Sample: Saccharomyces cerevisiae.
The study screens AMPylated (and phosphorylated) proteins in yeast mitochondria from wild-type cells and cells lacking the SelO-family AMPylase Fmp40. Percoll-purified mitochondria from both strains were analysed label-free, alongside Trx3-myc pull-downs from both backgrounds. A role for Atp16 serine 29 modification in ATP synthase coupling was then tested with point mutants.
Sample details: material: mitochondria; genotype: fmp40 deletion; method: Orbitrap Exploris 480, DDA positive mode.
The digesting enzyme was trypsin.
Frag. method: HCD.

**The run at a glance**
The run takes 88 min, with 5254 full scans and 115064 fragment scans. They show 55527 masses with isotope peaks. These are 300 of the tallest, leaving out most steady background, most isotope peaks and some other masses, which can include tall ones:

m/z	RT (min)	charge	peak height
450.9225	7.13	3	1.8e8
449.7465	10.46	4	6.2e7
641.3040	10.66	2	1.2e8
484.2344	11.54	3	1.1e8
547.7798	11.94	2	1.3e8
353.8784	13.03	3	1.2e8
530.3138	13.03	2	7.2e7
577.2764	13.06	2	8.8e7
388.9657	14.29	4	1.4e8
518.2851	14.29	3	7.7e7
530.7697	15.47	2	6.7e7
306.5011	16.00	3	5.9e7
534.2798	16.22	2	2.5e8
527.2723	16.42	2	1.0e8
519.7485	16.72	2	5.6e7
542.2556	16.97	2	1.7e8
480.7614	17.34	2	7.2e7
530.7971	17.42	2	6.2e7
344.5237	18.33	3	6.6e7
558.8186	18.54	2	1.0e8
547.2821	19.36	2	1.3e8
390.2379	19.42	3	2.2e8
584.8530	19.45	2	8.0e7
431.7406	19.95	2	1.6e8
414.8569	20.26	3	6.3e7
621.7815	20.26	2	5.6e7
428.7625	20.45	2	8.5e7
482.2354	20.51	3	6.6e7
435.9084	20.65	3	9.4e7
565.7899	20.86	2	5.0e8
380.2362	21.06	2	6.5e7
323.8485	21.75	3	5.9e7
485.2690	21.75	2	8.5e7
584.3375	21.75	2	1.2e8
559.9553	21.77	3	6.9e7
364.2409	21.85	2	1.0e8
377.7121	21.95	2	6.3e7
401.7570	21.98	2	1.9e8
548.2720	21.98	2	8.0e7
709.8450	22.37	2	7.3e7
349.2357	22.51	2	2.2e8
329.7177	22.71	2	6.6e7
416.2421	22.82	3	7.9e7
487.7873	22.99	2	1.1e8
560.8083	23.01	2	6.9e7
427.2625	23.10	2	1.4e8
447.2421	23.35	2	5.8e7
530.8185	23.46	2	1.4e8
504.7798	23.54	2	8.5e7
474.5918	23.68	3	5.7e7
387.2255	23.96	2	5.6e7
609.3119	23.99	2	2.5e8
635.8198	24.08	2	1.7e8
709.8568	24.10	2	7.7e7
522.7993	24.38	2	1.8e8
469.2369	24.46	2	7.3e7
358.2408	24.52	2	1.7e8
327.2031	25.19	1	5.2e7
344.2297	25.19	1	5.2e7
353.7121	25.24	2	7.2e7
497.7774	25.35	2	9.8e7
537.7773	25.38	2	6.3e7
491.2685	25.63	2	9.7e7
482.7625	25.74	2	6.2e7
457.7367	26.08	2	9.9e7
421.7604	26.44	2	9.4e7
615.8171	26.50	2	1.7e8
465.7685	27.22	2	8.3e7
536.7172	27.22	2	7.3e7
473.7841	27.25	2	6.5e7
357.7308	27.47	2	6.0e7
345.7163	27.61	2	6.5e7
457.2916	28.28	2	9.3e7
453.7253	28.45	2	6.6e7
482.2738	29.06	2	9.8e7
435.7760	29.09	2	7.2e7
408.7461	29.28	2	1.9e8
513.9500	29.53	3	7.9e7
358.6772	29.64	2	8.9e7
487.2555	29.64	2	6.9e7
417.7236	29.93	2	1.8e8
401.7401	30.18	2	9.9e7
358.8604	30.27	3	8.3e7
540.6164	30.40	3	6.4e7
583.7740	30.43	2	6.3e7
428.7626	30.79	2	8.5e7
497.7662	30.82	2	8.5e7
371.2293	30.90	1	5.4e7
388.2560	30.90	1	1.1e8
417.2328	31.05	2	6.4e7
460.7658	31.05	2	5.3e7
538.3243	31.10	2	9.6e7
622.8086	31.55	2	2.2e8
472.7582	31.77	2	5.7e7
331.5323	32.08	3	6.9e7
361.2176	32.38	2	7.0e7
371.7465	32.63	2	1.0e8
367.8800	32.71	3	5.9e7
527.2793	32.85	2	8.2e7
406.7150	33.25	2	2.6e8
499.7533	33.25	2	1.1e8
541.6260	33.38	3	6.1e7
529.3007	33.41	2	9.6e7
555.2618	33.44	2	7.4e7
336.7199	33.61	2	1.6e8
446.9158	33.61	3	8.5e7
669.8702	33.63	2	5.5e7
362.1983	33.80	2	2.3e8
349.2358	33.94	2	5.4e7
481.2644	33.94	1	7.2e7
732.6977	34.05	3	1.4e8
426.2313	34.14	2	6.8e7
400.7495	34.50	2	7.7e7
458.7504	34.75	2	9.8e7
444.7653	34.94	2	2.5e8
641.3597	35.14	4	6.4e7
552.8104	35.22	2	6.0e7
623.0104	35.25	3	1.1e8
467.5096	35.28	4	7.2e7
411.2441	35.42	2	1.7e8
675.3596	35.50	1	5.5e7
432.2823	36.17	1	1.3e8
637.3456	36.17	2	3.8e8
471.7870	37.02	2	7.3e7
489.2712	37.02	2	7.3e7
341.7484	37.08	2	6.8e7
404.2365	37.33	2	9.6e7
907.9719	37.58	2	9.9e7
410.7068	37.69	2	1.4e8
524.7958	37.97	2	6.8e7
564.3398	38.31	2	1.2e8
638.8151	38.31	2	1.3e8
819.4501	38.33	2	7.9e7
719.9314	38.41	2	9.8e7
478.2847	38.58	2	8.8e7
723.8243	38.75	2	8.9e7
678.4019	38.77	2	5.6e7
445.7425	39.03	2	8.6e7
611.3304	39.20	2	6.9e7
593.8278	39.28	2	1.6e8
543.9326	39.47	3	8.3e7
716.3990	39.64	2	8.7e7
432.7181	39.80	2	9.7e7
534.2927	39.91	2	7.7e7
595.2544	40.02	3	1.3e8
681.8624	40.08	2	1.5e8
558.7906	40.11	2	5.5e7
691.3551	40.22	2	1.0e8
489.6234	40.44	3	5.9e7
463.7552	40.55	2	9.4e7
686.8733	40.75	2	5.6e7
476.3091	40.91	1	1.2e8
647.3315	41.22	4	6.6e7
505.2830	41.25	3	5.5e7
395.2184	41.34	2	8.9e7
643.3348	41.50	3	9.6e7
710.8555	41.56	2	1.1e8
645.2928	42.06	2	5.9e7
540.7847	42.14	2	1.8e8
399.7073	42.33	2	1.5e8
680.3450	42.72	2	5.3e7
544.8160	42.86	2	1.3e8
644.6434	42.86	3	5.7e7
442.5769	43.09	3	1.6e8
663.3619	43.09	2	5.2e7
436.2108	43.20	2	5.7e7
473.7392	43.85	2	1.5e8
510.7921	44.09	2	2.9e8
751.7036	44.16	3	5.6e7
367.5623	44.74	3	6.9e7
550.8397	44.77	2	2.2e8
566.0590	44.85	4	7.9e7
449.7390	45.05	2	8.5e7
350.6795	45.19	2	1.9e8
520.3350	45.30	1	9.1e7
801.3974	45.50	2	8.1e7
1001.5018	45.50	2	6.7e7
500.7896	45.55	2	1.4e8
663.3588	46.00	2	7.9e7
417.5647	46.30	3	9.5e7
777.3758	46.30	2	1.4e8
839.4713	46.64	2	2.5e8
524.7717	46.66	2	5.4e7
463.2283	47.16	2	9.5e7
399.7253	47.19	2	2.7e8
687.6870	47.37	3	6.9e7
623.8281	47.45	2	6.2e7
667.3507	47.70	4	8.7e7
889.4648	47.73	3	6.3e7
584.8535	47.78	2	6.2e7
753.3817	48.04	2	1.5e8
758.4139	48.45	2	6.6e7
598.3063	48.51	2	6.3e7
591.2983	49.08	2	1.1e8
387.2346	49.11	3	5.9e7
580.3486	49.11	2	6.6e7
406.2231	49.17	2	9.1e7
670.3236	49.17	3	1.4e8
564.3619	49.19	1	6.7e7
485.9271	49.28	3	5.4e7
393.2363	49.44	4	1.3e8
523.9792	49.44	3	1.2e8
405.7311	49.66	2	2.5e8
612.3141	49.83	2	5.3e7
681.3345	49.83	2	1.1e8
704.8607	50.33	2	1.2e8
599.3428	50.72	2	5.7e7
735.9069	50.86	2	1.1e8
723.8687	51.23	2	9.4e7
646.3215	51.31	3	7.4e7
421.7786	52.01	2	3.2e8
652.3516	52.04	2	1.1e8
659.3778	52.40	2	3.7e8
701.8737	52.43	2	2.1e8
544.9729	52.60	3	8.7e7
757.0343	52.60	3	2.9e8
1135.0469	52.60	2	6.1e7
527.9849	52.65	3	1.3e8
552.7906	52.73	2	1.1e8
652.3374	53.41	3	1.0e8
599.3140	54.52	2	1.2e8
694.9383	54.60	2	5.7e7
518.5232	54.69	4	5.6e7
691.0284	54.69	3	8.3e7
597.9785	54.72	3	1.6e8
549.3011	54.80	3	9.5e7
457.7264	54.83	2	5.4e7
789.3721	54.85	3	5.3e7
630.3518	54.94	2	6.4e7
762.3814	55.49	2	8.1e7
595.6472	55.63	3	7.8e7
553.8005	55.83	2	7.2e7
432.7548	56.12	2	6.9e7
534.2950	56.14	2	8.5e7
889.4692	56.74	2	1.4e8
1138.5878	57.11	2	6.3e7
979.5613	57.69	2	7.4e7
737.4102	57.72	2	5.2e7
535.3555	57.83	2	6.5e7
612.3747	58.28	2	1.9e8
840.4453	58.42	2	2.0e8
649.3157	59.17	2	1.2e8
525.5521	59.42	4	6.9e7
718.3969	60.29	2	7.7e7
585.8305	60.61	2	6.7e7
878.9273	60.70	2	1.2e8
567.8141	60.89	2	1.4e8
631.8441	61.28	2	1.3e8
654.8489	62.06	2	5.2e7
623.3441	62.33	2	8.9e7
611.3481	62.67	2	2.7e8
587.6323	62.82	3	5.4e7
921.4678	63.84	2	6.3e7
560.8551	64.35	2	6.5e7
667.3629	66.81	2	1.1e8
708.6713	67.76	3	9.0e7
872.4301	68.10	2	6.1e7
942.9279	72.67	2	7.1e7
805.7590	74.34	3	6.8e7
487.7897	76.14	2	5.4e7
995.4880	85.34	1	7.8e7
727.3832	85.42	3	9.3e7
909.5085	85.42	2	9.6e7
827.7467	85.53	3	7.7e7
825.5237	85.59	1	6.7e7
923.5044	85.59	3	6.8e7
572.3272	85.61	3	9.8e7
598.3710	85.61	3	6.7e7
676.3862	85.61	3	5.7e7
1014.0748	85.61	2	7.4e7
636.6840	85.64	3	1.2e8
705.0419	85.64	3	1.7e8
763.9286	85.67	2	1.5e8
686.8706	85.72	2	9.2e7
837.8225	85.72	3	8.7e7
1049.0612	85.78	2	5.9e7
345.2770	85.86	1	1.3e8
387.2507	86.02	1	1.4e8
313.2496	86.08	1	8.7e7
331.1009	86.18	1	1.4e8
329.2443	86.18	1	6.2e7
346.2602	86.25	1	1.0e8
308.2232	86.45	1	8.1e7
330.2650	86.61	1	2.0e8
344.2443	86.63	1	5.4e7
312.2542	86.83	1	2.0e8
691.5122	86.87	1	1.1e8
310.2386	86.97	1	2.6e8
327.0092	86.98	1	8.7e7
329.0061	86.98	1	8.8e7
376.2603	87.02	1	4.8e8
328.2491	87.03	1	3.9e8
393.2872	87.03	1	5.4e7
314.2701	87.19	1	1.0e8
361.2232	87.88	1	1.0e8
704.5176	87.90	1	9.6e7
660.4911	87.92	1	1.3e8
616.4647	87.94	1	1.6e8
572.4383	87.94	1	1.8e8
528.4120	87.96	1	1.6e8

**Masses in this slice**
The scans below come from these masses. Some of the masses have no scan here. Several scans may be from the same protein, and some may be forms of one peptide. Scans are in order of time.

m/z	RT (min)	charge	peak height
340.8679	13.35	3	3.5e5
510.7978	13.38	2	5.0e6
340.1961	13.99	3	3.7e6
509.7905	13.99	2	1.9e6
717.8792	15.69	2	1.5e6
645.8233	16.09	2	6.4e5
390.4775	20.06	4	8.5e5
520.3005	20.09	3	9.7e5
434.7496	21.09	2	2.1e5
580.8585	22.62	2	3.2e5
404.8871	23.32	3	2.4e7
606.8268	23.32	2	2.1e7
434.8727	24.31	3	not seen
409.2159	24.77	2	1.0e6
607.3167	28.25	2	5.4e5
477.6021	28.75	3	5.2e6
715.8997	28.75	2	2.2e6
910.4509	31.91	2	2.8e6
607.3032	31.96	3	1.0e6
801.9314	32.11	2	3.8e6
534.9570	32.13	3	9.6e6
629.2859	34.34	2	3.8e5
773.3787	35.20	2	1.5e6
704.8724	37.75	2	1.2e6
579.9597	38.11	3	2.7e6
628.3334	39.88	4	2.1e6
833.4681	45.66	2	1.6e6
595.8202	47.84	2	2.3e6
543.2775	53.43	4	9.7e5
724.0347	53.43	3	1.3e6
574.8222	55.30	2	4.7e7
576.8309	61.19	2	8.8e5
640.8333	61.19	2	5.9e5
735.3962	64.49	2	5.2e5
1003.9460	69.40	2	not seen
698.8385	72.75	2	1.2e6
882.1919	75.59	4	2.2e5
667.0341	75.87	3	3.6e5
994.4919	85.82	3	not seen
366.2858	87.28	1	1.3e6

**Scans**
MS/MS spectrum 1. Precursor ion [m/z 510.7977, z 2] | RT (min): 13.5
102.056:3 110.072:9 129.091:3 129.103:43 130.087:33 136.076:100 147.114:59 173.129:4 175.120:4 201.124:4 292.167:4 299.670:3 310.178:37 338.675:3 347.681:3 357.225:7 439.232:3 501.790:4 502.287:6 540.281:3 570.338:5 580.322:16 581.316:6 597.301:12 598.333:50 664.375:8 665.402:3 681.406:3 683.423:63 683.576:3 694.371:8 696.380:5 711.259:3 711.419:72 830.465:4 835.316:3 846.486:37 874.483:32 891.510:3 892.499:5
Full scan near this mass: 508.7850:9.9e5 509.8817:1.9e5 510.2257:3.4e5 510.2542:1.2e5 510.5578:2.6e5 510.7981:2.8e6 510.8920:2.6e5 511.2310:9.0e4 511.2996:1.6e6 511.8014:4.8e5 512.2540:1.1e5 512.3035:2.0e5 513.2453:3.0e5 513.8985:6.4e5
Peak labels: [(147.114, "y1 +K"), (310.178, "y2 +Y"), (664.375, "y6"), (357.225, "b3 +RVT"), (598.333, "b6 +PGS"), (299.670, "b6^2"), (711.419, "b7 +L"), (874.483, "b8 +Y"), (129.103, "y1-H2O"), (130.087, "y1-NH3"), (292.167, "y2-H2O"), (580.322, "b6-H2O"), (570.338, "a6"), (683.423, "a7"), (846.486, "a8"), (501.790, "precursor-H2O^2"), (502.287, "precursor-NH3^2"), (173.129, "internal VT-CO"), (201.124, "internal VT"), (136.076, "immonium Y")]
Possible peptides:
#1 RVTPGSLYK | 0.99
Source protein: Small ribosomal subunit protein mS29 (RSM23, Q01163)

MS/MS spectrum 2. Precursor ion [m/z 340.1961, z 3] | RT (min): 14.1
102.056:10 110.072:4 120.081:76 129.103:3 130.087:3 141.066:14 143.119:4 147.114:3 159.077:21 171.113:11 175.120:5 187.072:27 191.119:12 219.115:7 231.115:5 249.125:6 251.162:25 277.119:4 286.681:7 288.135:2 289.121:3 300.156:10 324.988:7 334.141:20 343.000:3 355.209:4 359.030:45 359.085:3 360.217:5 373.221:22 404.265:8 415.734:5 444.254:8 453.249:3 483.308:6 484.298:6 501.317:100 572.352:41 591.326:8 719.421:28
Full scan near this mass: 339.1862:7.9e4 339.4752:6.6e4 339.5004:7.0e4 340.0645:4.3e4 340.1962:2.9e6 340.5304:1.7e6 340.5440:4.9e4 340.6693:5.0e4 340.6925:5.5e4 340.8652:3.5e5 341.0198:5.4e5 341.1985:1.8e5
Peak labels: [(147.114, "y1 +K"), (404.265, "y3 +TR"), (501.317, "y4 +P"), (251.162, "y4^2"), (572.352, "y5 +A"), (286.681, "y5^2"), (719.421, "y6 +F"), (360.217, "y6^2"), (453.249, "y8^2 +GE"), (171.113, "b2 +LG"), (300.156, "b3 +E"), (129.103, "y1-H2O"), (130.087, "y1-NH3"), (483.308, "y4-H2O"), (484.298, "y4-NH3"), (415.734, "y7-H2O^2"), (143.119, "a2"), (159.077, "internal GE-CO"), (187.072, "internal GE"), (191.119, "internal FA-CO"), (219.115, "internal FA"), (249.125, "internal EF-CO"), (277.119, "internal EF"), (334.141, "internal GEF"), (355.209, "internal PTR"), (102.056, "immonium E"), (120.081, "immonium F")]
Possible peptides:
#1 LGEFAPTRK | 0.99
Source protein: Small ribosomal subunit protein uS19m (RSM19, P53733)

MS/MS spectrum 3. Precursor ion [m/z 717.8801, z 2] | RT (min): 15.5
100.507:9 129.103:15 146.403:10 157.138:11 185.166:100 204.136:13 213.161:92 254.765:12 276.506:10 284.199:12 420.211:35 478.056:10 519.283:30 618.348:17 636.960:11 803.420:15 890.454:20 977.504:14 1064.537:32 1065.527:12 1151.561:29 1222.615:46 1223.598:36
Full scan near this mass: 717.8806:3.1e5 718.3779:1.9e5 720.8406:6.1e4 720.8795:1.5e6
Peak labels: [(204.136, "y2 +GK"), (420.211, "y4 +SE"), (519.283, "y5 +V"), (618.348, "y6 +V"), (803.420, "y8 +NA"), (890.454, "y9 +S"), (977.504, "y10 +S"), (1064.537, "y11 +S"), (1151.561, "y12 +S"), (1222.615, "y13 +A"), (213.161, "b2 +VL"), (284.199, "b3 +A"), (129.103, "y1-H2O"), (185.166, "a2")]
Possible peptides:
#1 VLASSSSNAVVSEGK | 0.99
Source protein: Mitochondrial 15S rRNA processing factor CCM1 (CCM1, P48237)

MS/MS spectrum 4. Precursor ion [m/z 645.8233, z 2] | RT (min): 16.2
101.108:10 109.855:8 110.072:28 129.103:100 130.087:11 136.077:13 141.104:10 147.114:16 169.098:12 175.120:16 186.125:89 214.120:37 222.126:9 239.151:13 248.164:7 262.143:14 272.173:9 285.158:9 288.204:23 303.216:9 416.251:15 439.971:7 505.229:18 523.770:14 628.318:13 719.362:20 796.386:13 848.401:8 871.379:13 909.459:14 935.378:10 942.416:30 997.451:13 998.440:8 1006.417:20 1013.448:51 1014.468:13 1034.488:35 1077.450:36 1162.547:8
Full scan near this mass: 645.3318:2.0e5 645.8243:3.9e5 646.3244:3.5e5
Peak labels: [(147.114, "y1 +K"), (262.143, "y2 +D"), (505.229, "y4 +NE"), (719.362, "y6 +TL"), (848.401, "y7 +E"), (1034.488, "y8 +W"), (1162.547, "y9 +Q"), (129.103, "y1-H2O"), (130.087, "y1-NH3"), (239.151, "b2-H2O"), (101.108, "a1")]
Possible peptides:
#1 KQWETLNEDK | 0.99
Source protein: rRNA methyltransferase 1, mitochondrial (MRM1, P25270)

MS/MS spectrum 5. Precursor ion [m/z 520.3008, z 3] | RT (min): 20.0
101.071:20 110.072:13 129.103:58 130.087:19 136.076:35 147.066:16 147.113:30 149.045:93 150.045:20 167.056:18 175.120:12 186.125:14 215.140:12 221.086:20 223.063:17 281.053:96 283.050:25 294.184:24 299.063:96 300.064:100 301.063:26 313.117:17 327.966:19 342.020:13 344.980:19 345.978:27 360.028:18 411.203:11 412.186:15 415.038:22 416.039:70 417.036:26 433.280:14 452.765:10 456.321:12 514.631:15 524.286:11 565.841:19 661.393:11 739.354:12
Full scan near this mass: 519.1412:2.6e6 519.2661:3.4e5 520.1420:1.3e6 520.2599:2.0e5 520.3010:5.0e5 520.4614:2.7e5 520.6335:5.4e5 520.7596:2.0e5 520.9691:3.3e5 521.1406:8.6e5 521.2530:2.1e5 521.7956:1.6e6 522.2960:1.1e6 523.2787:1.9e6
Peak labels: [(147.113, "y1 +K"), (433.280, "y4 +TGK"), (661.393, "y6 +DI"), (452.765, "y8^2 +DK"), (565.841, "y10^2 +LL"), (129.103, "y1-H2O"), (130.087, "y1-NH3"), (313.117, "b3-NH3"), (411.203, "b4-H2O"), (412.186, "b4-NH3"), (524.286, "b5-H2O"), (101.071, "a1"), (514.631, "precursor-NH3^3")]
Possible peptides:
#1 QSNVLLDKDITGKK | 0.90
Source protein: Small ribosomal subunit protein mS29 (RSM23, Q01163)

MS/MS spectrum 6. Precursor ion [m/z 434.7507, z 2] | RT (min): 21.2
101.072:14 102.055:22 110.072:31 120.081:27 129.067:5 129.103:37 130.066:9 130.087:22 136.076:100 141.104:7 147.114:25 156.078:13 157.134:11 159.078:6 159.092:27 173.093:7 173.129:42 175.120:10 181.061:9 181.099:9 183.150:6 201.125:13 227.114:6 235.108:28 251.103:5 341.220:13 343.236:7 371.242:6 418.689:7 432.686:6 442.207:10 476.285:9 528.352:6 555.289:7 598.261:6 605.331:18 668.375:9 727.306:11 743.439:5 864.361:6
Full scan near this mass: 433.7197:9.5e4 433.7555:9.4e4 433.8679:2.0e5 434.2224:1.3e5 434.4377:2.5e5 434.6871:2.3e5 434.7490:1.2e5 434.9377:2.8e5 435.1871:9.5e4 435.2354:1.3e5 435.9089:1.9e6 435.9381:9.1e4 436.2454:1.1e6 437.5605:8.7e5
Peak labels: [(156.078, "y1 +H"), (227.114, "y2 +A"), (442.207, "y4 +SQ"), (555.289, "y5 +L"), (668.375, "y6 +L"), (201.125, "b2 +TV"), (173.129, "a2"), (101.072, "immonium Q"), (110.072, "immonium H")]
Possible peptides:
#1 TVLLSQAH | 0.90
Source protein: Small ribosomal subunit protein mS29 (RSM23, Q01163)

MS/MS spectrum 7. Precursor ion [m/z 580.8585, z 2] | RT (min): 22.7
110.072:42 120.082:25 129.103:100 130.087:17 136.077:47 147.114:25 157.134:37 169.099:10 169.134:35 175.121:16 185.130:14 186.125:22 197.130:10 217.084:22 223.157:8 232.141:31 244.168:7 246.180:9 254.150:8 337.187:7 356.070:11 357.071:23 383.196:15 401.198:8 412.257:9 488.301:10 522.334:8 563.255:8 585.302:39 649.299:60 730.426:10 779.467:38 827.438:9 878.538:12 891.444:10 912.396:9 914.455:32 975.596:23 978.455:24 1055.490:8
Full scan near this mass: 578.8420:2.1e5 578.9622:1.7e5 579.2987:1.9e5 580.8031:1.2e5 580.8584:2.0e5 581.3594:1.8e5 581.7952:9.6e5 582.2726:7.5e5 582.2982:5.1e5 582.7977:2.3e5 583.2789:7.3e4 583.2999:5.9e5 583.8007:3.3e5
Peak labels: [(147.114, "y1 +K"), (246.180, "y2 +V"), (522.334, "y4 +YI"), (779.467, "y7 +SAV"), (878.538, "y8 +V"), (975.596, "y9 +P"), (488.301, "y9^2"), (186.125, "b2 +GK"), (129.103, "y1-H2O"), (130.087, "y1-NH3"), (169.099, "b2-NH3"), (412.257, "internal KPVS"), (136.077, "immonium Y")]
Possible peptides:
#1 GKPVSAVYIVK | 0.99
Source protein: Succinate--CoA ligase [ADP-forming] subunit beta, mitochondrial (LSC2, P53312)

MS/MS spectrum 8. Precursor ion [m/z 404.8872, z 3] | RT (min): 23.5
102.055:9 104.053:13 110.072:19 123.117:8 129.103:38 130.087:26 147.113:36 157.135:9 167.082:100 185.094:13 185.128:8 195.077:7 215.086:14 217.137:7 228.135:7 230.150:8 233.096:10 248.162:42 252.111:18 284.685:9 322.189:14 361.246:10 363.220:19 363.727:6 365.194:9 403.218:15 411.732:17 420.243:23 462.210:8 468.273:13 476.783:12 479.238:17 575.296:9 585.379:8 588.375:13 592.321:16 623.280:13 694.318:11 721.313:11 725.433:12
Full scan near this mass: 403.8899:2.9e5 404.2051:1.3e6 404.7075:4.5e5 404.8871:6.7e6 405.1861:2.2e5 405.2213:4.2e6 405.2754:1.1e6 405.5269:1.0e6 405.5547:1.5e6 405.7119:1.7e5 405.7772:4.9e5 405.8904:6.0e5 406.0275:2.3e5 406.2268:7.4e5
Peak labels: [(147.113, "y1 +K"), (248.162, "y2 +T"), (361.246, "y3 +I"), (588.375, "y5 +NL"), (725.433, "y6 +H"), (363.220, "y6^2"), (420.243, "y7^2 +N"), (476.783, "y8^2 +L"), (129.103, "y1-H2O"), (130.087, "y1-NH3"), (230.150, "y2-H2O"), (411.732, "y7-NH3^2"), (468.273, "y8-NH3^2"), (721.313, "b6-H2O"), (102.055, "a1"), (233.096, "a2"), (228.135, "internal LN"), (252.111, "internal NH"), (365.194, "internal LNH"), (479.238, "internal LNHN"), (104.053, "immonium M"), (110.072, "immonium H")]
Possible peptides:
#1 EMLNHNLITK | 0.99
Source protein: Succinate--CoA ligase [ADP-forming] subunit beta, mitochondrial (LSC2, P53312)

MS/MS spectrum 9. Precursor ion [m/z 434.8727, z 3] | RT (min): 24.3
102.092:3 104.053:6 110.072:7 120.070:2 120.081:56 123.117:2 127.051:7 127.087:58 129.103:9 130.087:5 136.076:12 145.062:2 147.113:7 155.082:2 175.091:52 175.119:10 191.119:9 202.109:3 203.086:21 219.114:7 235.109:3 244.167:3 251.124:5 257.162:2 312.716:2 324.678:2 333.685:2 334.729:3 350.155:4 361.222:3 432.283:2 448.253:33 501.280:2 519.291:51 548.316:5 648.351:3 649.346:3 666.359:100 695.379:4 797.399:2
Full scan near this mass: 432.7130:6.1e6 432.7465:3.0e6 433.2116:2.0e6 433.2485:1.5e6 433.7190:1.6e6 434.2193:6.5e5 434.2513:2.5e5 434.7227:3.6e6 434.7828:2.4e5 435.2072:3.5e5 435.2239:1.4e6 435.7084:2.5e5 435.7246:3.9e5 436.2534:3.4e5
Peak labels: [(147.113, "y1 +K"), (129.103, "y1-H2O"), (130.087, "y1-NH3"), (120.081, "immonium F")]
Possible peptides:
#1 TDRDFFASTDK | 0.60
Source protein: DNA polymerase gamma (MIP1, P15801), if the peptide is right
Further peaks fit a co-eluting peptide: AMFASSVR (2+), giving y1 175.119, b2 203.086, b3 350.155, y3 361.222, y4 448.253, y5 519.291, y6 666.359, y7 797.399

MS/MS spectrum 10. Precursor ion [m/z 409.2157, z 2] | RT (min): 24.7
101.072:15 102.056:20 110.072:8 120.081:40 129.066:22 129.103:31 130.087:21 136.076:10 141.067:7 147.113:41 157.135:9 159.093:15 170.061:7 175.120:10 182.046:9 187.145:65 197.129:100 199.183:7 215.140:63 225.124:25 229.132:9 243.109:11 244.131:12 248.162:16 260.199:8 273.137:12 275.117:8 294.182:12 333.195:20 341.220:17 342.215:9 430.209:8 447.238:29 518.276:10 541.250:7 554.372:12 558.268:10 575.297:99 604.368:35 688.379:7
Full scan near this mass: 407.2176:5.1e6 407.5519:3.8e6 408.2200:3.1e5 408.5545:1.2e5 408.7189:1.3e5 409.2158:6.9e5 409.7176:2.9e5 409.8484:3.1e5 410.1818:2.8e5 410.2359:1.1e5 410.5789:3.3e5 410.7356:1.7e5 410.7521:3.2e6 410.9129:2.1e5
Peak labels: [(147.113, "y1 +K"), (333.195, "y2 +W"), (447.238, "y3 +N"), (518.276, "y4 +A"), (575.297, "y5 +G"), (688.379, "y6 +L"), (129.103, "y1-H2O"), (130.087, "y1-NH3"), (430.209, "y3-NH3"), (558.268, "y5-NH3"), (225.124, "b2-H2O"), (102.056, "a1"), (215.140, "a2"), (101.072, "internal GA-CO"), (129.066, "internal GA"), (243.109, "internal GAN"), (159.093, "immonium W")]
Possible peptides:
#1 ELGANWK | 0.99
Source protein: Atypical kinase COQ8, mitochondrial (COQ8, P27697)

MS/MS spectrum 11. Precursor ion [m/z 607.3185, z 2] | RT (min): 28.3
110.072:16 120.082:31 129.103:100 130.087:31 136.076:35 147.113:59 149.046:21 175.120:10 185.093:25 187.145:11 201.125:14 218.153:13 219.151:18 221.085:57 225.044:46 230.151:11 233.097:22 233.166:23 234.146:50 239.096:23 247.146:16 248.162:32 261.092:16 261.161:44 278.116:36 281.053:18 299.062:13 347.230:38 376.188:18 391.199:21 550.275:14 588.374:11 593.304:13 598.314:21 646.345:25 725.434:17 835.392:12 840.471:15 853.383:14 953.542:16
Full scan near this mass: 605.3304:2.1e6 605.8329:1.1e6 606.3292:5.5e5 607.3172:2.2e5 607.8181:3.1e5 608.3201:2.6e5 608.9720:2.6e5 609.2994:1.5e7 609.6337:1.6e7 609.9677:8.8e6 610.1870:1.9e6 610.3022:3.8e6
Relative to scan 8, this peptide measures about 0.98 Da heavier. The peaks in common include scan 8's y1, y2, y5 and y6.
Peak labels: [(147.113, "y1 +K"), (248.162, "y2 +T"), (588.374, "y5 +NLI"), (725.434, "y6 +H"), (840.471, "y7 +N(deam)"), (953.542, "y8 +L"), (261.092, "b2 +EM"), (853.383, "b7"), (129.103, "y1-H2O"), (130.087, "y1-NH3"), (230.151, "y2-H2O"), (233.097, "a2"), (598.314, "precursor-H2O^2"), (110.072, "immonium H")]
Possible peptides:
#1 EMLN(deam)HNLITK | 0.99
Source protein: Succinate--CoA ligase [ADP-forming] subunit beta, mitochondrial (LSC2, P53312)

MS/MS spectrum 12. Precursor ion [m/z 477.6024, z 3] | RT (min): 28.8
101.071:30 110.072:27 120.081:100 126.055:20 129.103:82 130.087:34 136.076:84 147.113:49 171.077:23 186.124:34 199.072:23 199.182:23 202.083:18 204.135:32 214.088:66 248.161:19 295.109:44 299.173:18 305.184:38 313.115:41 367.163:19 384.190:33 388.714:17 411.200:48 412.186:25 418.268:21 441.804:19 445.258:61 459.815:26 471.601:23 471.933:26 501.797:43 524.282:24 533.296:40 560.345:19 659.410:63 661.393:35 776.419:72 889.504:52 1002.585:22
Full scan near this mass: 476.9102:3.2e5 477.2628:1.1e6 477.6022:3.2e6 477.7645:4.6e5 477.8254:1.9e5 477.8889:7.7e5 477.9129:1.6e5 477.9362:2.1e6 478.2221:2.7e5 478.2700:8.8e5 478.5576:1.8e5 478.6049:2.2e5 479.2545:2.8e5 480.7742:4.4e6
Relative to scan 5, the neutral mass is about 128.10 Da lighter. The peaks in common include that scan's y1. Shifted by that mass, divided by the ion's charge: scan 5's y4 to 305.184 (y3 here), y6 to 533.296 (y5 here), y8^2 to 388.714 (y7^2 here), y10^2 to 501.797 (y9^2 here).
Peak labels: [(147.113, "y1 +K"), (204.135, "y2 +G"), (305.184, "y3 +T"), (418.268, "y4 +I"), (533.296, "y5 +D"), (661.393, "y6 +K"), (776.419, "y7 +D"), (388.714, "y7^2"), (889.504, "y8 +L"), (445.258, "y8^2"), (1002.585, "y9 +L"), (501.797, "y9^2"), (129.103, "y1-H2O"), (130.087, "y1-NH3"), (186.124, "y2-H2O"), (199.072, "b2-NH3"), (313.115, "b3-NH3"), (411.200, "b4-H2O"), (412.186, "b4-NH3"), (524.282, "b5-H2O"), (101.071, "a1"), (471.601, "precursor-H2O^3"), (202.083, "internal SN"), (471.933, "precursor-H2O^3 iso1")]
Possible peptides:
#1 QSNVLLDKDITGK | 0.99
Source protein: Small ribosomal subunit protein mS29 (RSM23, Q01163)

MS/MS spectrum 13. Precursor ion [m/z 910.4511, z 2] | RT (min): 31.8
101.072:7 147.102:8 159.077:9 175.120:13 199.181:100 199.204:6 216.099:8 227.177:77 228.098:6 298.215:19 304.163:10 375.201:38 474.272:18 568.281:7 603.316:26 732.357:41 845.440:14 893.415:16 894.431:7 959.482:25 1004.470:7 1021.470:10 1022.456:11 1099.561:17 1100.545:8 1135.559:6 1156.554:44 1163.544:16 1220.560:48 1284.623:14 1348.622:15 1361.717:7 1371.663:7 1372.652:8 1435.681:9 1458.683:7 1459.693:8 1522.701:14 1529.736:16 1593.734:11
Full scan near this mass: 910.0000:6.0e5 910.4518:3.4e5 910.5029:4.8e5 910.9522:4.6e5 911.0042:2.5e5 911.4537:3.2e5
Peak labels: [(175.120, "y1 +R"), (304.163, "y2 +E"), (375.201, "y3 +A"), (474.272, "y4 +V"), (603.316, "y5 +E"), (732.357, "y6 +E"), (845.440, "y7 +I"), (959.482, "y8 +N"), (1163.544, "y10 +GM(ox)"), (1220.560, "y11 +G"), (1348.622, "y12 +Q"), (1522.701, "y14 +SS"), (1593.734, "y15 +A"), (227.177, "b2 +II"), (298.215, "b3 +A"), (1284.623, "y12-CH4SO"), (1371.663, "y13-CH4SO"), (1458.683, "y14-CH4SO"), (1529.736, "y15-CH4SO"), (199.181, "a2"), (159.077, "internal AS"), (216.099, "internal SQ"), (101.072, "immonium Q"), (1459.693, "y14-CH4SO iso1")]
Possible peptides:
#1 IIASSQGGM(ox)NIEEVAER | 0.99
Source protein: Succinate--CoA ligase [ADP-forming] subunit beta, mitochondrial (LSC2, P53312)

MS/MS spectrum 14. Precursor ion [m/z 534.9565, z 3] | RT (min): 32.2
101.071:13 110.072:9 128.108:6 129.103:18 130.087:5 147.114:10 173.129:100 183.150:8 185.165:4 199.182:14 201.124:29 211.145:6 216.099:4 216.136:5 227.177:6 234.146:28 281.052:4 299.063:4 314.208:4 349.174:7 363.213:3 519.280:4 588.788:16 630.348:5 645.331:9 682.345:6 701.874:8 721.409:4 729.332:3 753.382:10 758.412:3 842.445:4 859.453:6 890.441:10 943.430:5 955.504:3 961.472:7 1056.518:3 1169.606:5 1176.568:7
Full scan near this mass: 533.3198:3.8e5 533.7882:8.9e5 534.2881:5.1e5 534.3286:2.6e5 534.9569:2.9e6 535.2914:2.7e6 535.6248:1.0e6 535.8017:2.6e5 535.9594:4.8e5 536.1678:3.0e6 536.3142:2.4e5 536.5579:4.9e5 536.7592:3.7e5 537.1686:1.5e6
Against scan 6, the neutral mass is about 734.36 Da heavier. The peaks in common include scan 6's b2. Shifted by that mass: scan 6's y1 to 890.441 (y8 here), y2 to 961.472 (y9 here), y4 to 1176.568 (y11 here).
Peak labels: [(147.114, "y1 +K"), (234.146, "y2 +S"), (349.174, "y3 +D"), (519.280, "y5 +AV"), (682.345, "y6 +Y"), (753.382, "y7 +A"), (890.441, "y8 +H"), (961.472, "y9 +A"), (1176.568, "y11 +SQ"), (588.788, "y11^2"), (645.331, "y12^2 +L"), (701.874, "y13^2 +L"), (201.124, "b2 +TV"), (314.208, "b3 +L"), (129.103, "y1-H2O"), (130.087, "y1-NH3"), (216.136, "y2-H2O"), (173.129, "a2"), (199.182, "internal LL-CO"), (216.099, "internal SQ"), (227.177, "internal LL"), (101.071, "immonium Q"), (110.072, "immonium H")]
Possible peptides:
#1 TVLLSQAHAYAVDSK | 0.99
Source protein: Small ribosomal subunit protein mS29 (RSM23, Q01163)

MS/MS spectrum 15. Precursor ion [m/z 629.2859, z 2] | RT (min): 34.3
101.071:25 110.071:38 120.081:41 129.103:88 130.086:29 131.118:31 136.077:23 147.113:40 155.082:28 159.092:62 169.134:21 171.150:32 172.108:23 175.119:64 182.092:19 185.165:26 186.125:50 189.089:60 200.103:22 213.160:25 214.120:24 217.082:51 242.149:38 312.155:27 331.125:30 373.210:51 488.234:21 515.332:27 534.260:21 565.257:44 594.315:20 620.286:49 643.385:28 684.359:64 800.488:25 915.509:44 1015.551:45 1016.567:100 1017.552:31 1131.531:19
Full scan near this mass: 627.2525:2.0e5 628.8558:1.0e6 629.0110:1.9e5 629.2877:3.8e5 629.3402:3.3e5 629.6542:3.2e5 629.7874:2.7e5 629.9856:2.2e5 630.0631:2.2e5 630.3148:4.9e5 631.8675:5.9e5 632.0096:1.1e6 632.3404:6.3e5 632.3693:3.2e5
Peak labels: [(147.113, "y1 +K"), (565.257, "y9^2"), (200.103, "b2 +QA"), (129.103, "y1-H2O"), (130.086, "y1-NH3"), (182.092, "b2-H2O"), (101.071, "a1"), (172.108, "a2"), (620.286, "precursor-H2O^2"), (120.081, "immonium F"), (159.092, "immonium W")]
Possible peptides:
#1 QAWNTFDTM(ox)K | 0.90
Source protein: Mitochondrial 15S rRNA processing factor CCM1 (CCM1, P48237)

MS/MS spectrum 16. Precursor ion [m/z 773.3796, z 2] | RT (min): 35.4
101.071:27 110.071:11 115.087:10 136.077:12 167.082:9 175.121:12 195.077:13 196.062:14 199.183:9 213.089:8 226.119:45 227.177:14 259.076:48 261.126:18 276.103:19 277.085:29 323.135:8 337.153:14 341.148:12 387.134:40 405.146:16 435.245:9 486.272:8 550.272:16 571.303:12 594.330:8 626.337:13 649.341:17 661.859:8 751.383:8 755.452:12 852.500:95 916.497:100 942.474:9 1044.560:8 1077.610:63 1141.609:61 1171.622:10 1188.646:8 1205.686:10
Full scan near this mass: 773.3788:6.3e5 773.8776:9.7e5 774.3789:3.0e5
Peak labels: [(175.121, "y1 +R"), (435.245, "y3 +IM(ox)"), (550.272, "y4 +D"), (649.341, "y5 +V"), (916.497, "y8 +PGL"), (1044.560, "y9 +Q"), (1141.609, "y10 +P"), (571.303, "y10^2"), (277.085, "b2 +EM(ox)"), (405.146, "b3 +Q"), (486.272, "y4-CH4SO"), (852.500, "y8-CH4SO"), (1077.610, "y10-CH4SO"), (626.337, "y11-H2O^2"), (213.089, "b2-CH4SO"), (259.076, "b2-H2O"), (341.148, "b3-CH4SO"), (387.134, "b3-H2O"), (226.119, "internal QP"), (276.103, "internal M(ox)Q"), (101.071, "immonium Q")]
Possible peptides:
#1 EM(ox)QPQPGLVDIM(ox)R | 0.99
Source protein: Uncharacterized hydrolase YOR131C (YOR131C, Q12486)

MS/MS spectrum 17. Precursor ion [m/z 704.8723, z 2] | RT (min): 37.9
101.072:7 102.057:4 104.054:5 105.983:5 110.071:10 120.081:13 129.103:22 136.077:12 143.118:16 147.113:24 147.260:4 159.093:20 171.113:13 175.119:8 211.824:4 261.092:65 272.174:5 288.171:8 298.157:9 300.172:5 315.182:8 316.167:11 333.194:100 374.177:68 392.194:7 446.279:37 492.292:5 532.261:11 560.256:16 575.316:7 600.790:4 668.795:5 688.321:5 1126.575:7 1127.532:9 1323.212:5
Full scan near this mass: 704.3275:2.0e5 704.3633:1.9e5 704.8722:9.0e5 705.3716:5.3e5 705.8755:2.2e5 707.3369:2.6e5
Peak labels: none made
Possible peptides: none found

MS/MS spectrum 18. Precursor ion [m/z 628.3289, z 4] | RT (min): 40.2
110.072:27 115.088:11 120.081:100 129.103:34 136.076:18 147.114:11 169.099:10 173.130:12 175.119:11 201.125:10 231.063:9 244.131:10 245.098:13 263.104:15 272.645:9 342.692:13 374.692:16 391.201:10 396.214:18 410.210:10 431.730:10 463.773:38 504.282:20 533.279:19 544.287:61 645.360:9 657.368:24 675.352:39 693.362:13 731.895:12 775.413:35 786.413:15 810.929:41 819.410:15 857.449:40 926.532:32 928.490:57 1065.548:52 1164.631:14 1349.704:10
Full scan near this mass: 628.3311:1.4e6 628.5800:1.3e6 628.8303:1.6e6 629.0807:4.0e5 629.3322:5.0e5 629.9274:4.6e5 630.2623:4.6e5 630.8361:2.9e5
Peak labels: [(175.119, "y1 +R"), (544.287, "y5"), (272.645, "y5^2"), (657.368, "y6 +L"), (786.413, "y7 +E"), (857.449, "y8 +A"), (928.490, "y9 +A"), (1065.548, "y10 +H"), (533.279, "y10^2"), (1164.631, "y11 +V"), (1349.704, "y13 +GQ"), (675.352, "y13^2"), (731.895, "y14^2 +I"), (775.413, "y15^2 +S"), (810.929, "y16^2 +A"), (263.104, "b2 +FD"), (391.201, "b3 +K"), (504.282, "b4 +I"), (374.692, "b6^2 +PM(ox)"), (819.410, "b7 +A"), (410.210, "b7^2"), (244.131, "b4-NH3^2"), (173.130, "internal SI-CO"), (201.125, "internal SI"), (245.098, "internal PM(ox)"), (110.072, "immonium H"), (120.081, "immonium F")]
Possible peptides:
#1 FDKIPM(ox)AAASIGQVHAAELPSGQR | 0.99
Source protein: Atypical kinase COQ8, mitochondrial (COQ8, P27697)

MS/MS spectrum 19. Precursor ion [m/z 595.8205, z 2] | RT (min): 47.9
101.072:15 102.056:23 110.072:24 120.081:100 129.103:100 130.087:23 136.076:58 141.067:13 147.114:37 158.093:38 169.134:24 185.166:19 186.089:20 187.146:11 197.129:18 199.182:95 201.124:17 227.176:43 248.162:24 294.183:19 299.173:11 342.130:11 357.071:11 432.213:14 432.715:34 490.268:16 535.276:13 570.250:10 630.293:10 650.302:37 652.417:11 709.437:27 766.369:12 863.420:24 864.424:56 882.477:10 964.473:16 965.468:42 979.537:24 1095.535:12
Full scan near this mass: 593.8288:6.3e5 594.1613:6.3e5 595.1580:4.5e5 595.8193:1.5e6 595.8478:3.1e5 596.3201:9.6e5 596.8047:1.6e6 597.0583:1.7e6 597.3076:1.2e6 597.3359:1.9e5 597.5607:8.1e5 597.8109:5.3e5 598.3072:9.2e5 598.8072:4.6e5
Peak labels: [(147.114, "y1 +K"), (294.183, "y2 +F"), (766.369, "y6"), (863.420, "y7 +P"), (432.213, "y7^2"), (964.473, "y8 +T"), (227.176, "b2 +II"), (129.103, "y1-H2O"), (130.087, "y1-NH3"), (199.182, "a2"), (342.130, "internal PED"), (102.056, "immonium E"), (120.081, "immonium F")]
Possible peptides:
#1 IITPEDVEFK | 0.99
Source protein: Mitochondrial 15S rRNA processing factor CCM1 (CCM1, P48237)

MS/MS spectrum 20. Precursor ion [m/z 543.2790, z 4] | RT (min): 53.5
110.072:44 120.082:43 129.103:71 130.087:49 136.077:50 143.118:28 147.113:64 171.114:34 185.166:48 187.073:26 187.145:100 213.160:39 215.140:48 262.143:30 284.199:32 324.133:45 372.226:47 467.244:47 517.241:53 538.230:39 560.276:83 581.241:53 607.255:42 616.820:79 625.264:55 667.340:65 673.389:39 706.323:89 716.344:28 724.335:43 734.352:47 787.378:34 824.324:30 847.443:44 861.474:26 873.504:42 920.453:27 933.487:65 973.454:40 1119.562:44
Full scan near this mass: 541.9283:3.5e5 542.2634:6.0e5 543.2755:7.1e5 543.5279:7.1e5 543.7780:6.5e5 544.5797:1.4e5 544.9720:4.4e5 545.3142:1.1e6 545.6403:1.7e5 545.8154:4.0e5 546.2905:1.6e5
Peak labels: [(147.113, "y1 +K"), (262.143, "y2 +D"), (933.487, "y8"), (467.244, "y8^2"), (1119.562, "y10 +GE"), (560.276, "y10^2"), (616.820, "y11^2 +L"), (667.340, "y12^2 +T"), (187.073, "b2 +DA"), (324.133, "b3 +H"), (538.230, "b5 +VD"), (625.264, "b6 +S"), (724.335, "b7 +V"), (129.103, "y1-H2O"), (130.087, "y1-NH3"), (607.255, "b6-H2O"), (706.323, "b7-H2O"), (920.453, "b9-H2O"), (143.118, "internal LG-CO"), (171.114, "internal LG"), (185.166, "internal VL-CO"), (187.145, "internal LT-CO"), (213.160, "internal VL"), (215.140, "internal LT"), (110.072, "immonium H"), (120.082, "immonium F")]
Possible peptides:
#1 DAHVDSVLTLGEPFRGDVDK | 0.99
Source protein: Atypical kinase COQ8, mitochondrial (COQ8, P27697)

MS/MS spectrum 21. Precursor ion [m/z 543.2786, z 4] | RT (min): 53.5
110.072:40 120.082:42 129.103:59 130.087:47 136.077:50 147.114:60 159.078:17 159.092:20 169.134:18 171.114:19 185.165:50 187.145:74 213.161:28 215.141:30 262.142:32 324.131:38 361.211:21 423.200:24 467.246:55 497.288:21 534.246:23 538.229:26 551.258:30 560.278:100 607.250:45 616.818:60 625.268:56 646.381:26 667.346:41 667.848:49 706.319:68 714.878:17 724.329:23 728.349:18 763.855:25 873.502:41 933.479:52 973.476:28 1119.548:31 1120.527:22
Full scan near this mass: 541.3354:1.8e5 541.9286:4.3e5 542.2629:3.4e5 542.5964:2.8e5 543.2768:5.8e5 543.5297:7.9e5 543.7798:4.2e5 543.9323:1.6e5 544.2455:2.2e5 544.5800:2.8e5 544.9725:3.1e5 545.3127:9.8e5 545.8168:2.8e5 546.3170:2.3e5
The same precursor as scan 20 and at about the same time. Recurring here: that scan's y1, y2, y8, y8^2, y10, y10^2, y11^2 and y12^2.
Peak labels: [(147.114, "y1 +K"), (262.142, "y2 +D"), (361.211, "y3 +V"), (933.479, "y8"), (467.246, "y8^2"), (1119.548, "y10 +GE"), (560.278, "y10^2"), (616.818, "y11^2 +L"), (667.346, "y12^2 +T"), (324.131, "b3 +DAH"), (423.200, "b4 +V"), (538.229, "b5 +D"), (625.268, "b6 +S"), (724.329, "b7 +V"), (667.848, "b13^2"), (129.103, "y1-H2O"), (130.087, "y1-NH3"), (714.878, "y13-H2O^2"), (607.250, "b6-H2O"), (706.319, "b7-H2O"), (159.078, "a2"), (171.114, "internal LG"), (185.165, "internal VL-CO"), (187.145, "internal LT-CO"), (213.161, "internal VL"), (215.141, "internal LT"), (110.072, "immonium H"), (120.082, "immonium F")]
Possible peptides:
#1 DAHVDSVLTLGEPFRGDVDK | 0.99
Source protein: Atypical kinase COQ8, mitochondrial (COQ8, P27697)

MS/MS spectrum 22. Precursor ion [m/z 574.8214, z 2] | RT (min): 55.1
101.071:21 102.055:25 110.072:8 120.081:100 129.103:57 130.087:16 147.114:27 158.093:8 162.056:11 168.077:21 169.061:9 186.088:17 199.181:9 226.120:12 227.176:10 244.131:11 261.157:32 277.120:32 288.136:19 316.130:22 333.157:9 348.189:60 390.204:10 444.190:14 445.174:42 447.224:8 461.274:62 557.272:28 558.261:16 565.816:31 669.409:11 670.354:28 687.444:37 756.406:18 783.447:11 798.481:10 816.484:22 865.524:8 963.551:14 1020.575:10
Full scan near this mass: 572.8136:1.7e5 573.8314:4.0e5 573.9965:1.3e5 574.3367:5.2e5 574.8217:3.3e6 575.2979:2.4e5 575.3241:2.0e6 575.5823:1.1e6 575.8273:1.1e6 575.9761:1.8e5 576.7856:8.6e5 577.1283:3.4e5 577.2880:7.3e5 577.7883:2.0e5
Peak labels: [(147.114, "y1 +K"), (261.157, "y2 +N"), (348.189, "y3 +S"), (461.274, "y4 +L"), (687.444, "y6 +LI"), (816.484, "y7 +E"), (963.551, "y8 +F"), (1020.575, "y9 +G"), (186.088, "b2 +QG"), (333.157, "b3 +F"), (129.103, "y1-H2O"), (130.087, "y1-NH3"), (244.131, "y2-NH3"), (798.481, "y7-H2O"), (168.077, "b2-H2O"), (169.061, "b2-NH3"), (316.130, "b3-NH3"), (444.190, "b4-H2O"), (445.174, "b4-NH3"), (557.272, "b5-H2O"), (558.261, "b5-NH3"), (670.354, "b6-H2O"), (783.447, "b7-H2O"), (101.071, "a1"), (158.093, "a2"), (565.816, "precursor-H2O^2"), (199.181, "internal LI-CO"), (227.176, "internal LI"), (277.120, "internal FE"), (390.204, "internal FEL"), (447.224, "internal GFEL"), (102.055, "immonium E"), (120.081, "immonium F")]
Possible peptides:
#1 QGFELILSNK | 0.99
Source protein: Succinate--CoA ligase [ADP-forming] subunit beta, mitochondrial (LSC2, P53312)

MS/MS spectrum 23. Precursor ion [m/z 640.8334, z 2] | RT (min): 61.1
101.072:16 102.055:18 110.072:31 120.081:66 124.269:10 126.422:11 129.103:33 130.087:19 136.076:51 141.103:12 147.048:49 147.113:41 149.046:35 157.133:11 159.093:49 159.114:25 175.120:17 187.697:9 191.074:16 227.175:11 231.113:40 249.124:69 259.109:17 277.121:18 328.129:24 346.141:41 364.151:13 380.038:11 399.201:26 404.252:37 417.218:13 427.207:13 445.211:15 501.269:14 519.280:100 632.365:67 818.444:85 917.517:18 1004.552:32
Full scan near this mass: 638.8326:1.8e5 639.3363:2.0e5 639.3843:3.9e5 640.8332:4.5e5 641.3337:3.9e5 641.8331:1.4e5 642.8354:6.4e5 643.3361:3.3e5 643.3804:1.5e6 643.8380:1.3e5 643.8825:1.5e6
Peak labels: [(147.113, "y1 +K"), (404.252, "y4 +GTV"), (519.280, "y5 +N(deam)"), (632.365, "y6 +L"), (818.444, "y7 +W"), (917.517, "y8 +V"), (1004.552, "y9 +S"), (277.121, "b2 +EF"), (364.151, "b3 +S"), (129.103, "y1-H2O"), (130.087, "y1-NH3"), (501.269, "y5-H2O"), (259.109, "b2-H2O"), (346.141, "b3-H2O"), (445.211, "b4-H2O"), (102.055, "a1"), (249.124, "a2"), (120.081, "immonium F"), (159.093, "immonium W")]
Possible peptides:
#1 EFSVWLN(deam)GTVK | 0.99
Source protein: Mitochondrial 15S rRNA processing factor CCM1 (CCM1, P48237)

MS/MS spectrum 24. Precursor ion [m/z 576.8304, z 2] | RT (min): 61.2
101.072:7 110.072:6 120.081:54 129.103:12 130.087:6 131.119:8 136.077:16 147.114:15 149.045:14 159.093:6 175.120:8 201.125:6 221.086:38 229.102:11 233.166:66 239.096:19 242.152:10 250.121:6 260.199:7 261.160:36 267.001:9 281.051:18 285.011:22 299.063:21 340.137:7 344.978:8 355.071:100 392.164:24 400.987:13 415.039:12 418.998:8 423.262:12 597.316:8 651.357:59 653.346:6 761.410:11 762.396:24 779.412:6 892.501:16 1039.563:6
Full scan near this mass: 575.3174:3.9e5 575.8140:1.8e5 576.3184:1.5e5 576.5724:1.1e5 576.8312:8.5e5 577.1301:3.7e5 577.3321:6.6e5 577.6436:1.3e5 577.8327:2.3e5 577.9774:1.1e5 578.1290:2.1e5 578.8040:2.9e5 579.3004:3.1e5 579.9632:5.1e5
Peak labels: [(147.114, "y1 +K"), (260.199, "y2 +L"), (423.262, "y3 +Y"), (651.357, "y5 +PM"), (779.412, "y6 +Q"), (892.501, "y7 +I"), (1039.563, "y8 +F"), (261.160, "b2 +LF"), (129.103, "y1-H2O"), (130.087, "y1-NH3"), (762.396, "y6-NH3"), (233.166, "a2"), (229.102, "internal PM"), (242.152, "internal IQ"), (392.164, "internal PMY"), (101.072, "immonium Q"), (120.081, "immonium F"), (136.077, "immonium Y")]
Possible peptides:
#1 LFIQPMYLK | 0.99
Source protein: Small ribosomal subunit protein mS29 (RSM23, Q01163)

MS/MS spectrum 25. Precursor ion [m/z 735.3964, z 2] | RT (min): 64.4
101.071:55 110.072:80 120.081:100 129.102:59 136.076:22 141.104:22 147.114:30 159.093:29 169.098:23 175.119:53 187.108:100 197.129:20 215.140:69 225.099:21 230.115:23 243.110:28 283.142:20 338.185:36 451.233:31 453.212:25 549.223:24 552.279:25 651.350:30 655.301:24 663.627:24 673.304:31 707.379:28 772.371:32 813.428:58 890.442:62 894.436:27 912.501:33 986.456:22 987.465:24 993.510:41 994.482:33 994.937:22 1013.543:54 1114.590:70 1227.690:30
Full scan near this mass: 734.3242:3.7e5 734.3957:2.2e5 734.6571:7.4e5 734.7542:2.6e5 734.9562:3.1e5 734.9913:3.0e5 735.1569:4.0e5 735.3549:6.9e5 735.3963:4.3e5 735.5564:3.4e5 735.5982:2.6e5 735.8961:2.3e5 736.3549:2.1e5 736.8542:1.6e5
Peak labels: [(175.119, "y1 +R"), (813.428, "y6"), (912.501, "y7 +V"), (1013.543, "y8 +T"), (1114.590, "y9 +T"), (1227.690, "y10 +L"), (243.110, "b2 +QN"), (225.099, "b2-H2O"), (338.185, "b3-H2O"), (101.071, "a1"), (120.081, "immonium F"), (136.076, "immonium Y")]
Possible peptides:
#1 QNLTTVIQFYSR | 0.99
Source protein: Mitochondrial 15S rRNA processing factor CCM1 (CCM1, P48237)

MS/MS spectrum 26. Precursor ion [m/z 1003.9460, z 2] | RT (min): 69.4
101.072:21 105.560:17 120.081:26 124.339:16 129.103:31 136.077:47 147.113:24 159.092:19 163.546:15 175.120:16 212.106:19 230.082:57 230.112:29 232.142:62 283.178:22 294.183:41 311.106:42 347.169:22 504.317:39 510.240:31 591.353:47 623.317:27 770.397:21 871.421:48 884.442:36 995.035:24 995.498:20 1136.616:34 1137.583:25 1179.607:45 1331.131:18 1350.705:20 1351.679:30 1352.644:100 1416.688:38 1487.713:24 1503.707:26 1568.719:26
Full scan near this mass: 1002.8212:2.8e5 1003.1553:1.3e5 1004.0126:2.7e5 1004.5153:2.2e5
Peak labels: [(175.120, "y1 +R"), (232.142, "y2 +G"), (347.169, "y3 +N(deam)"), (510.240, "y4 +Y"), (623.317, "y5 +L"), (770.397, "y6 +F"), (884.442, "y7 +N"), (1352.644, "y11"), (1568.719, "y13 +TD"), (311.106, "b2 +YM(ox)"), (101.072, "immonium Q"), (120.081, "immonium F"), (136.077, "immonium Y"), (159.092, "immonium W")]
Possible peptides:
#1 YM(ox)QTDPNWANFLYN(deam)GR | 0.99
Source protein: Atypical kinase COQ8, mitochondrial (COQ8, P27697)

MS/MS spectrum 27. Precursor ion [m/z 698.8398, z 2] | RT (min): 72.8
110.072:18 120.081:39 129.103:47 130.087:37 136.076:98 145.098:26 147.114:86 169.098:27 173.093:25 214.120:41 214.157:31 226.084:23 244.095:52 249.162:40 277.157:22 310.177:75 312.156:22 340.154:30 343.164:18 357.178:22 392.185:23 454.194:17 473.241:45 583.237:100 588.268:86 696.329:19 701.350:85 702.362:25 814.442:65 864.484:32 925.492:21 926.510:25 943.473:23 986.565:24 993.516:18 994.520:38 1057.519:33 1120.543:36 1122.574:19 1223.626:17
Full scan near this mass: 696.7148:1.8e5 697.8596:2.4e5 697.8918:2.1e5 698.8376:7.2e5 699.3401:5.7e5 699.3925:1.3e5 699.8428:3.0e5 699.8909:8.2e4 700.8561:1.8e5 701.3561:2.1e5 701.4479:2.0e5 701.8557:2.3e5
Peak labels: [(147.114, "y1 +K"), (310.177, "y2 +Y"), (473.241, "y3 +Y"), (588.268, "y4 +D"), (701.350, "y5 +I"), (814.442, "y6 +L"), (943.473, "y7 +E"), (1057.519, "y8 +N"), (340.154, "b3 +(pyro)-QEV"), (454.194, "b4 +N"), (583.237, "b5 +E"), (696.329, "b6 +L"), (129.103, "y1-H2O"), (130.087, "y1-NH3"), (312.156, "a3"), (214.120, "internal VN"), (226.084, "internal NE-H2O"), (244.095, "internal NE"), (343.164, "internal EVN"), (357.178, "internal NEL"), (392.185, "internal IDY"), (136.076, "immonium Y")]
Possible peptides:
#1 (pyro)-QEVNELIDYYK | 0.99
Source protein: Small ribosomal subunit protein mS29 (RSM23, Q01163)

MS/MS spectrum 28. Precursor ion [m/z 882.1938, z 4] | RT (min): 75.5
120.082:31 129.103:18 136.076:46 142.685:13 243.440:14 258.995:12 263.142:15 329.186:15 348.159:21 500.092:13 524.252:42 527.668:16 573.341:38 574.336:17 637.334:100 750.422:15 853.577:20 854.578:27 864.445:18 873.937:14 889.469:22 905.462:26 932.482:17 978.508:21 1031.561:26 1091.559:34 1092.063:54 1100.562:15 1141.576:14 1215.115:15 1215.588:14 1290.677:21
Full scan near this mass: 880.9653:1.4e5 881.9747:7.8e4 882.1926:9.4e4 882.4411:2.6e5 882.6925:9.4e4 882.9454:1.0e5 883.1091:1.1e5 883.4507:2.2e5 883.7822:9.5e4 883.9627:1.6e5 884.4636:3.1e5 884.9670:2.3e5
Peak labels: [(524.252, "y4"), (637.334, "y5 +I"), (750.422, "y6 +I"), (864.445, "y7 +N"), (348.159, "b3 +FEA"), (574.336, "b5 +LL"), (932.482, "b8 +KDD"), (1100.562, "b10 +PA"), (978.508, "b17^2"), (1091.559, "b19^2 +PE"), (573.341, "y5-CH4SO"), (1215.115, "b21-NH3^2"), (120.082, "immonium F"), (136.076, "immonium Y"), (1092.063, "b19^2 iso1")]
Possible peptides:
#1 FEALLKDDPAFEVPHVFPEYTTDNIITM(ox)TR | 0.90
Source protein: Atypical kinase COQ8, mitochondrial (COQ8, P27697)

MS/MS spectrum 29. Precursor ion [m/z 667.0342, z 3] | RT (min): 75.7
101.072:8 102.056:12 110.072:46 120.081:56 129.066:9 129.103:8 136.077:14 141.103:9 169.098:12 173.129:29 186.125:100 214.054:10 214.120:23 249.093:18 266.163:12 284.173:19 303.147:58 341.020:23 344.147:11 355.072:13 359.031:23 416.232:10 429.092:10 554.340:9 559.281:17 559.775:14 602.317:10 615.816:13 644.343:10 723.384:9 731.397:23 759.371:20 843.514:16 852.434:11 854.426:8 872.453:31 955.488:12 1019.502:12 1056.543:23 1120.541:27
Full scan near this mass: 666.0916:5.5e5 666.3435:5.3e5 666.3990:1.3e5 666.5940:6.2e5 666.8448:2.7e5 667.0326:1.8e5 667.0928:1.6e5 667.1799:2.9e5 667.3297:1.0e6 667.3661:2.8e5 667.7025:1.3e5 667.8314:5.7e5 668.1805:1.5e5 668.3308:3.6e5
Peak labels: [(731.397, "y6"), (129.103, "y1-H2O"), (173.129, "a2"), (102.056, "immonium E"), (110.072, "immonium H"), (120.081, "immonium F")]
Possible peptides:
#1 SIDILHFIDTLPTEKEK | 0.60
Source protein: Uncharacterized hydrolase YOR131C (YOR131C, Q12486), if the peptide is right

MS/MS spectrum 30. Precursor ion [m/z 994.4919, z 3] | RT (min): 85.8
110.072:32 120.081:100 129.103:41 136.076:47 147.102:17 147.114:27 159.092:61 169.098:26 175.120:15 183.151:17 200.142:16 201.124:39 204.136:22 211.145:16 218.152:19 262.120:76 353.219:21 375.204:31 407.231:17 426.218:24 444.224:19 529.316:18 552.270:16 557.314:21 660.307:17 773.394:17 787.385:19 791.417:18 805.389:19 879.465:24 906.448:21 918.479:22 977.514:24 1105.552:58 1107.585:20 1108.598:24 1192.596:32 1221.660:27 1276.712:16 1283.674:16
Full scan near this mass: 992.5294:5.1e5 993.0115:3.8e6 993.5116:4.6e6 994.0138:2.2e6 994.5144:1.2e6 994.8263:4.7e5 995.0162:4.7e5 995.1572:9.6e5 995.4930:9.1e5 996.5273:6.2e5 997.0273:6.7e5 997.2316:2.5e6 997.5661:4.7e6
Peak labels: [(147.114, "y1 +K"), (218.152, "y2 +A"), (879.465, "y8"), (1105.552, "y10 +PE"), (1192.596, "y11 +S"), (262.120, "b2 +FN"), (375.204, "b3 +I"), (129.103, "y1-H2O"), (200.142, "y2-H2O"), (201.124, "y2-NH3"), (660.307, "internal PEFTNA"), (120.081, "immonium F"), (136.076, "immonium Y")]
Possible peptides:
#1 FNILLDDVSITYM(ox)TFSPEFTNAVEAK | 0.90
Source protein: Prohibitin-2 (PHB2, P50085)

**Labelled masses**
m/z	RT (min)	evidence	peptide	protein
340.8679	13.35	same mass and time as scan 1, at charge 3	RVTPGSLYK	RSM23
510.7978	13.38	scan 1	RVTPGSLYK	RSM23
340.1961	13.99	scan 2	LGEFAPTRK	RSM19
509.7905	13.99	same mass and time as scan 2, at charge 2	LGEFAPTRK	RSM19
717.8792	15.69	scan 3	VLASSSSNAVVSEGK	CCM1
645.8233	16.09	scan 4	KQWETLNEDK	MRM1
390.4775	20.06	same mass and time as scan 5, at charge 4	QSNVLLDKDITGKK	RSM23
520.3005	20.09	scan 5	QSNVLLDKDITGKK	RSM23
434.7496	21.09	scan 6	TVLLSQAH	RSM23
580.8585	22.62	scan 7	GKPVSAVYIVK	LSC2
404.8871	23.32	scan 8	EMLNHNLITK	LSC2
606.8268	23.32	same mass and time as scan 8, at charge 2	EMLNHNLITK	LSC2
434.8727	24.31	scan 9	TDRDFFASTDK (uncertain)	MIP1, if the peptide is right
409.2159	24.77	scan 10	ELGANWK	COQ8
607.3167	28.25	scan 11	EMLN(deam)HNLITK	LSC2
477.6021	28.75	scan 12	QSNVLLDKDITGK	RSM23
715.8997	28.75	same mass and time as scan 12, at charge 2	QSNVLLDKDITGK	RSM23
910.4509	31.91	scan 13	IIASSQGGM(ox)NIEEVAER	LSC2
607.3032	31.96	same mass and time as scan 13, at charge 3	IIASSQGGM(ox)NIEEVAER	LSC2
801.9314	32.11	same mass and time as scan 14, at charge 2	TVLLSQAHAYAVDSK	RSM23
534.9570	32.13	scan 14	TVLLSQAHAYAVDSK	RSM23
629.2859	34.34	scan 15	QAWNTFDTM(ox)K	CCM1
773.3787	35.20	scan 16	EM(ox)QPQPGLVDIM(ox)R	YOR131C
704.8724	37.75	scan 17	unknown	-
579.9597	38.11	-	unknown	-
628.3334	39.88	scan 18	FDKIPM(ox)AAASIGQVHAAELPSGQR	COQ8
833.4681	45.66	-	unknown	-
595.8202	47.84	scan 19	IITPEDVEFK	CCM1
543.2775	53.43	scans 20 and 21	DAHVDSVLTLGEPFRGDVDK	COQ8
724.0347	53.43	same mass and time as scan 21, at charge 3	DAHVDSVLTLGEPFRGDVDK	COQ8
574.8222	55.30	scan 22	QGFELILSNK	LSC2
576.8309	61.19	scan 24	LFIQPMYLK	RSM23
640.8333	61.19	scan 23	EFSVWLN(deam)GTVK	CCM1
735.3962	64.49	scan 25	QNLTTVIQFYSR	CCM1
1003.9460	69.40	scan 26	YM(ox)QTDPNWANFLYN(deam)GR	COQ8
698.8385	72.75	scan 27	(pyro)-QEVNELIDYYK	RSM23
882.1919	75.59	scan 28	FEALLKDDPAFEVPHVFPEYTTDNIITM(ox)TR	COQ8
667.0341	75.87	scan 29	SIDILHFIDTLPTEKEK (uncertain)	YOR131C, if the peptide is right
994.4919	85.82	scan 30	FNILLDDVSITYM(ox)TFSPEFTNAVEAK	PHB2
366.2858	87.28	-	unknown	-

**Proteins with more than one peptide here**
- Scans 1, 5, 6, 12, 14, 24 and 27: 7 peptides of Small ribosomal subunit protein mS29 (RSM23, Q01163). These scans cover residues 50-58, 157-171, 198-206 and 397-421 of its 450 residues.
- Scans 3, 15, 19, 23 and 25: 5 peptides of Mitochondrial 15S rRNA processing factor CCM1 (CCM1, P48237). These scans cover residues 53-62, 183-193, 321-332, 338-347 and 401-415 of its 864 residues.
- Scans 7, 8, 11, 13 and 22: 4 peptides of Succinate--CoA ligase [ADP-forming] subunit beta, mitochondrial (LSC2, P53312). These scans cover residues 112-121, 127-137, 160-176 and 340-349 of its 427 residues.
- Scans 10, 18, 20, 21, 26 and 28: 5 peptides of Atypical kinase COQ8, mitochondrial (COQ8, P27697). These scans cover residues 177-183, 189-212, 276-305, 342-357 and 415-434 of its 501 residues.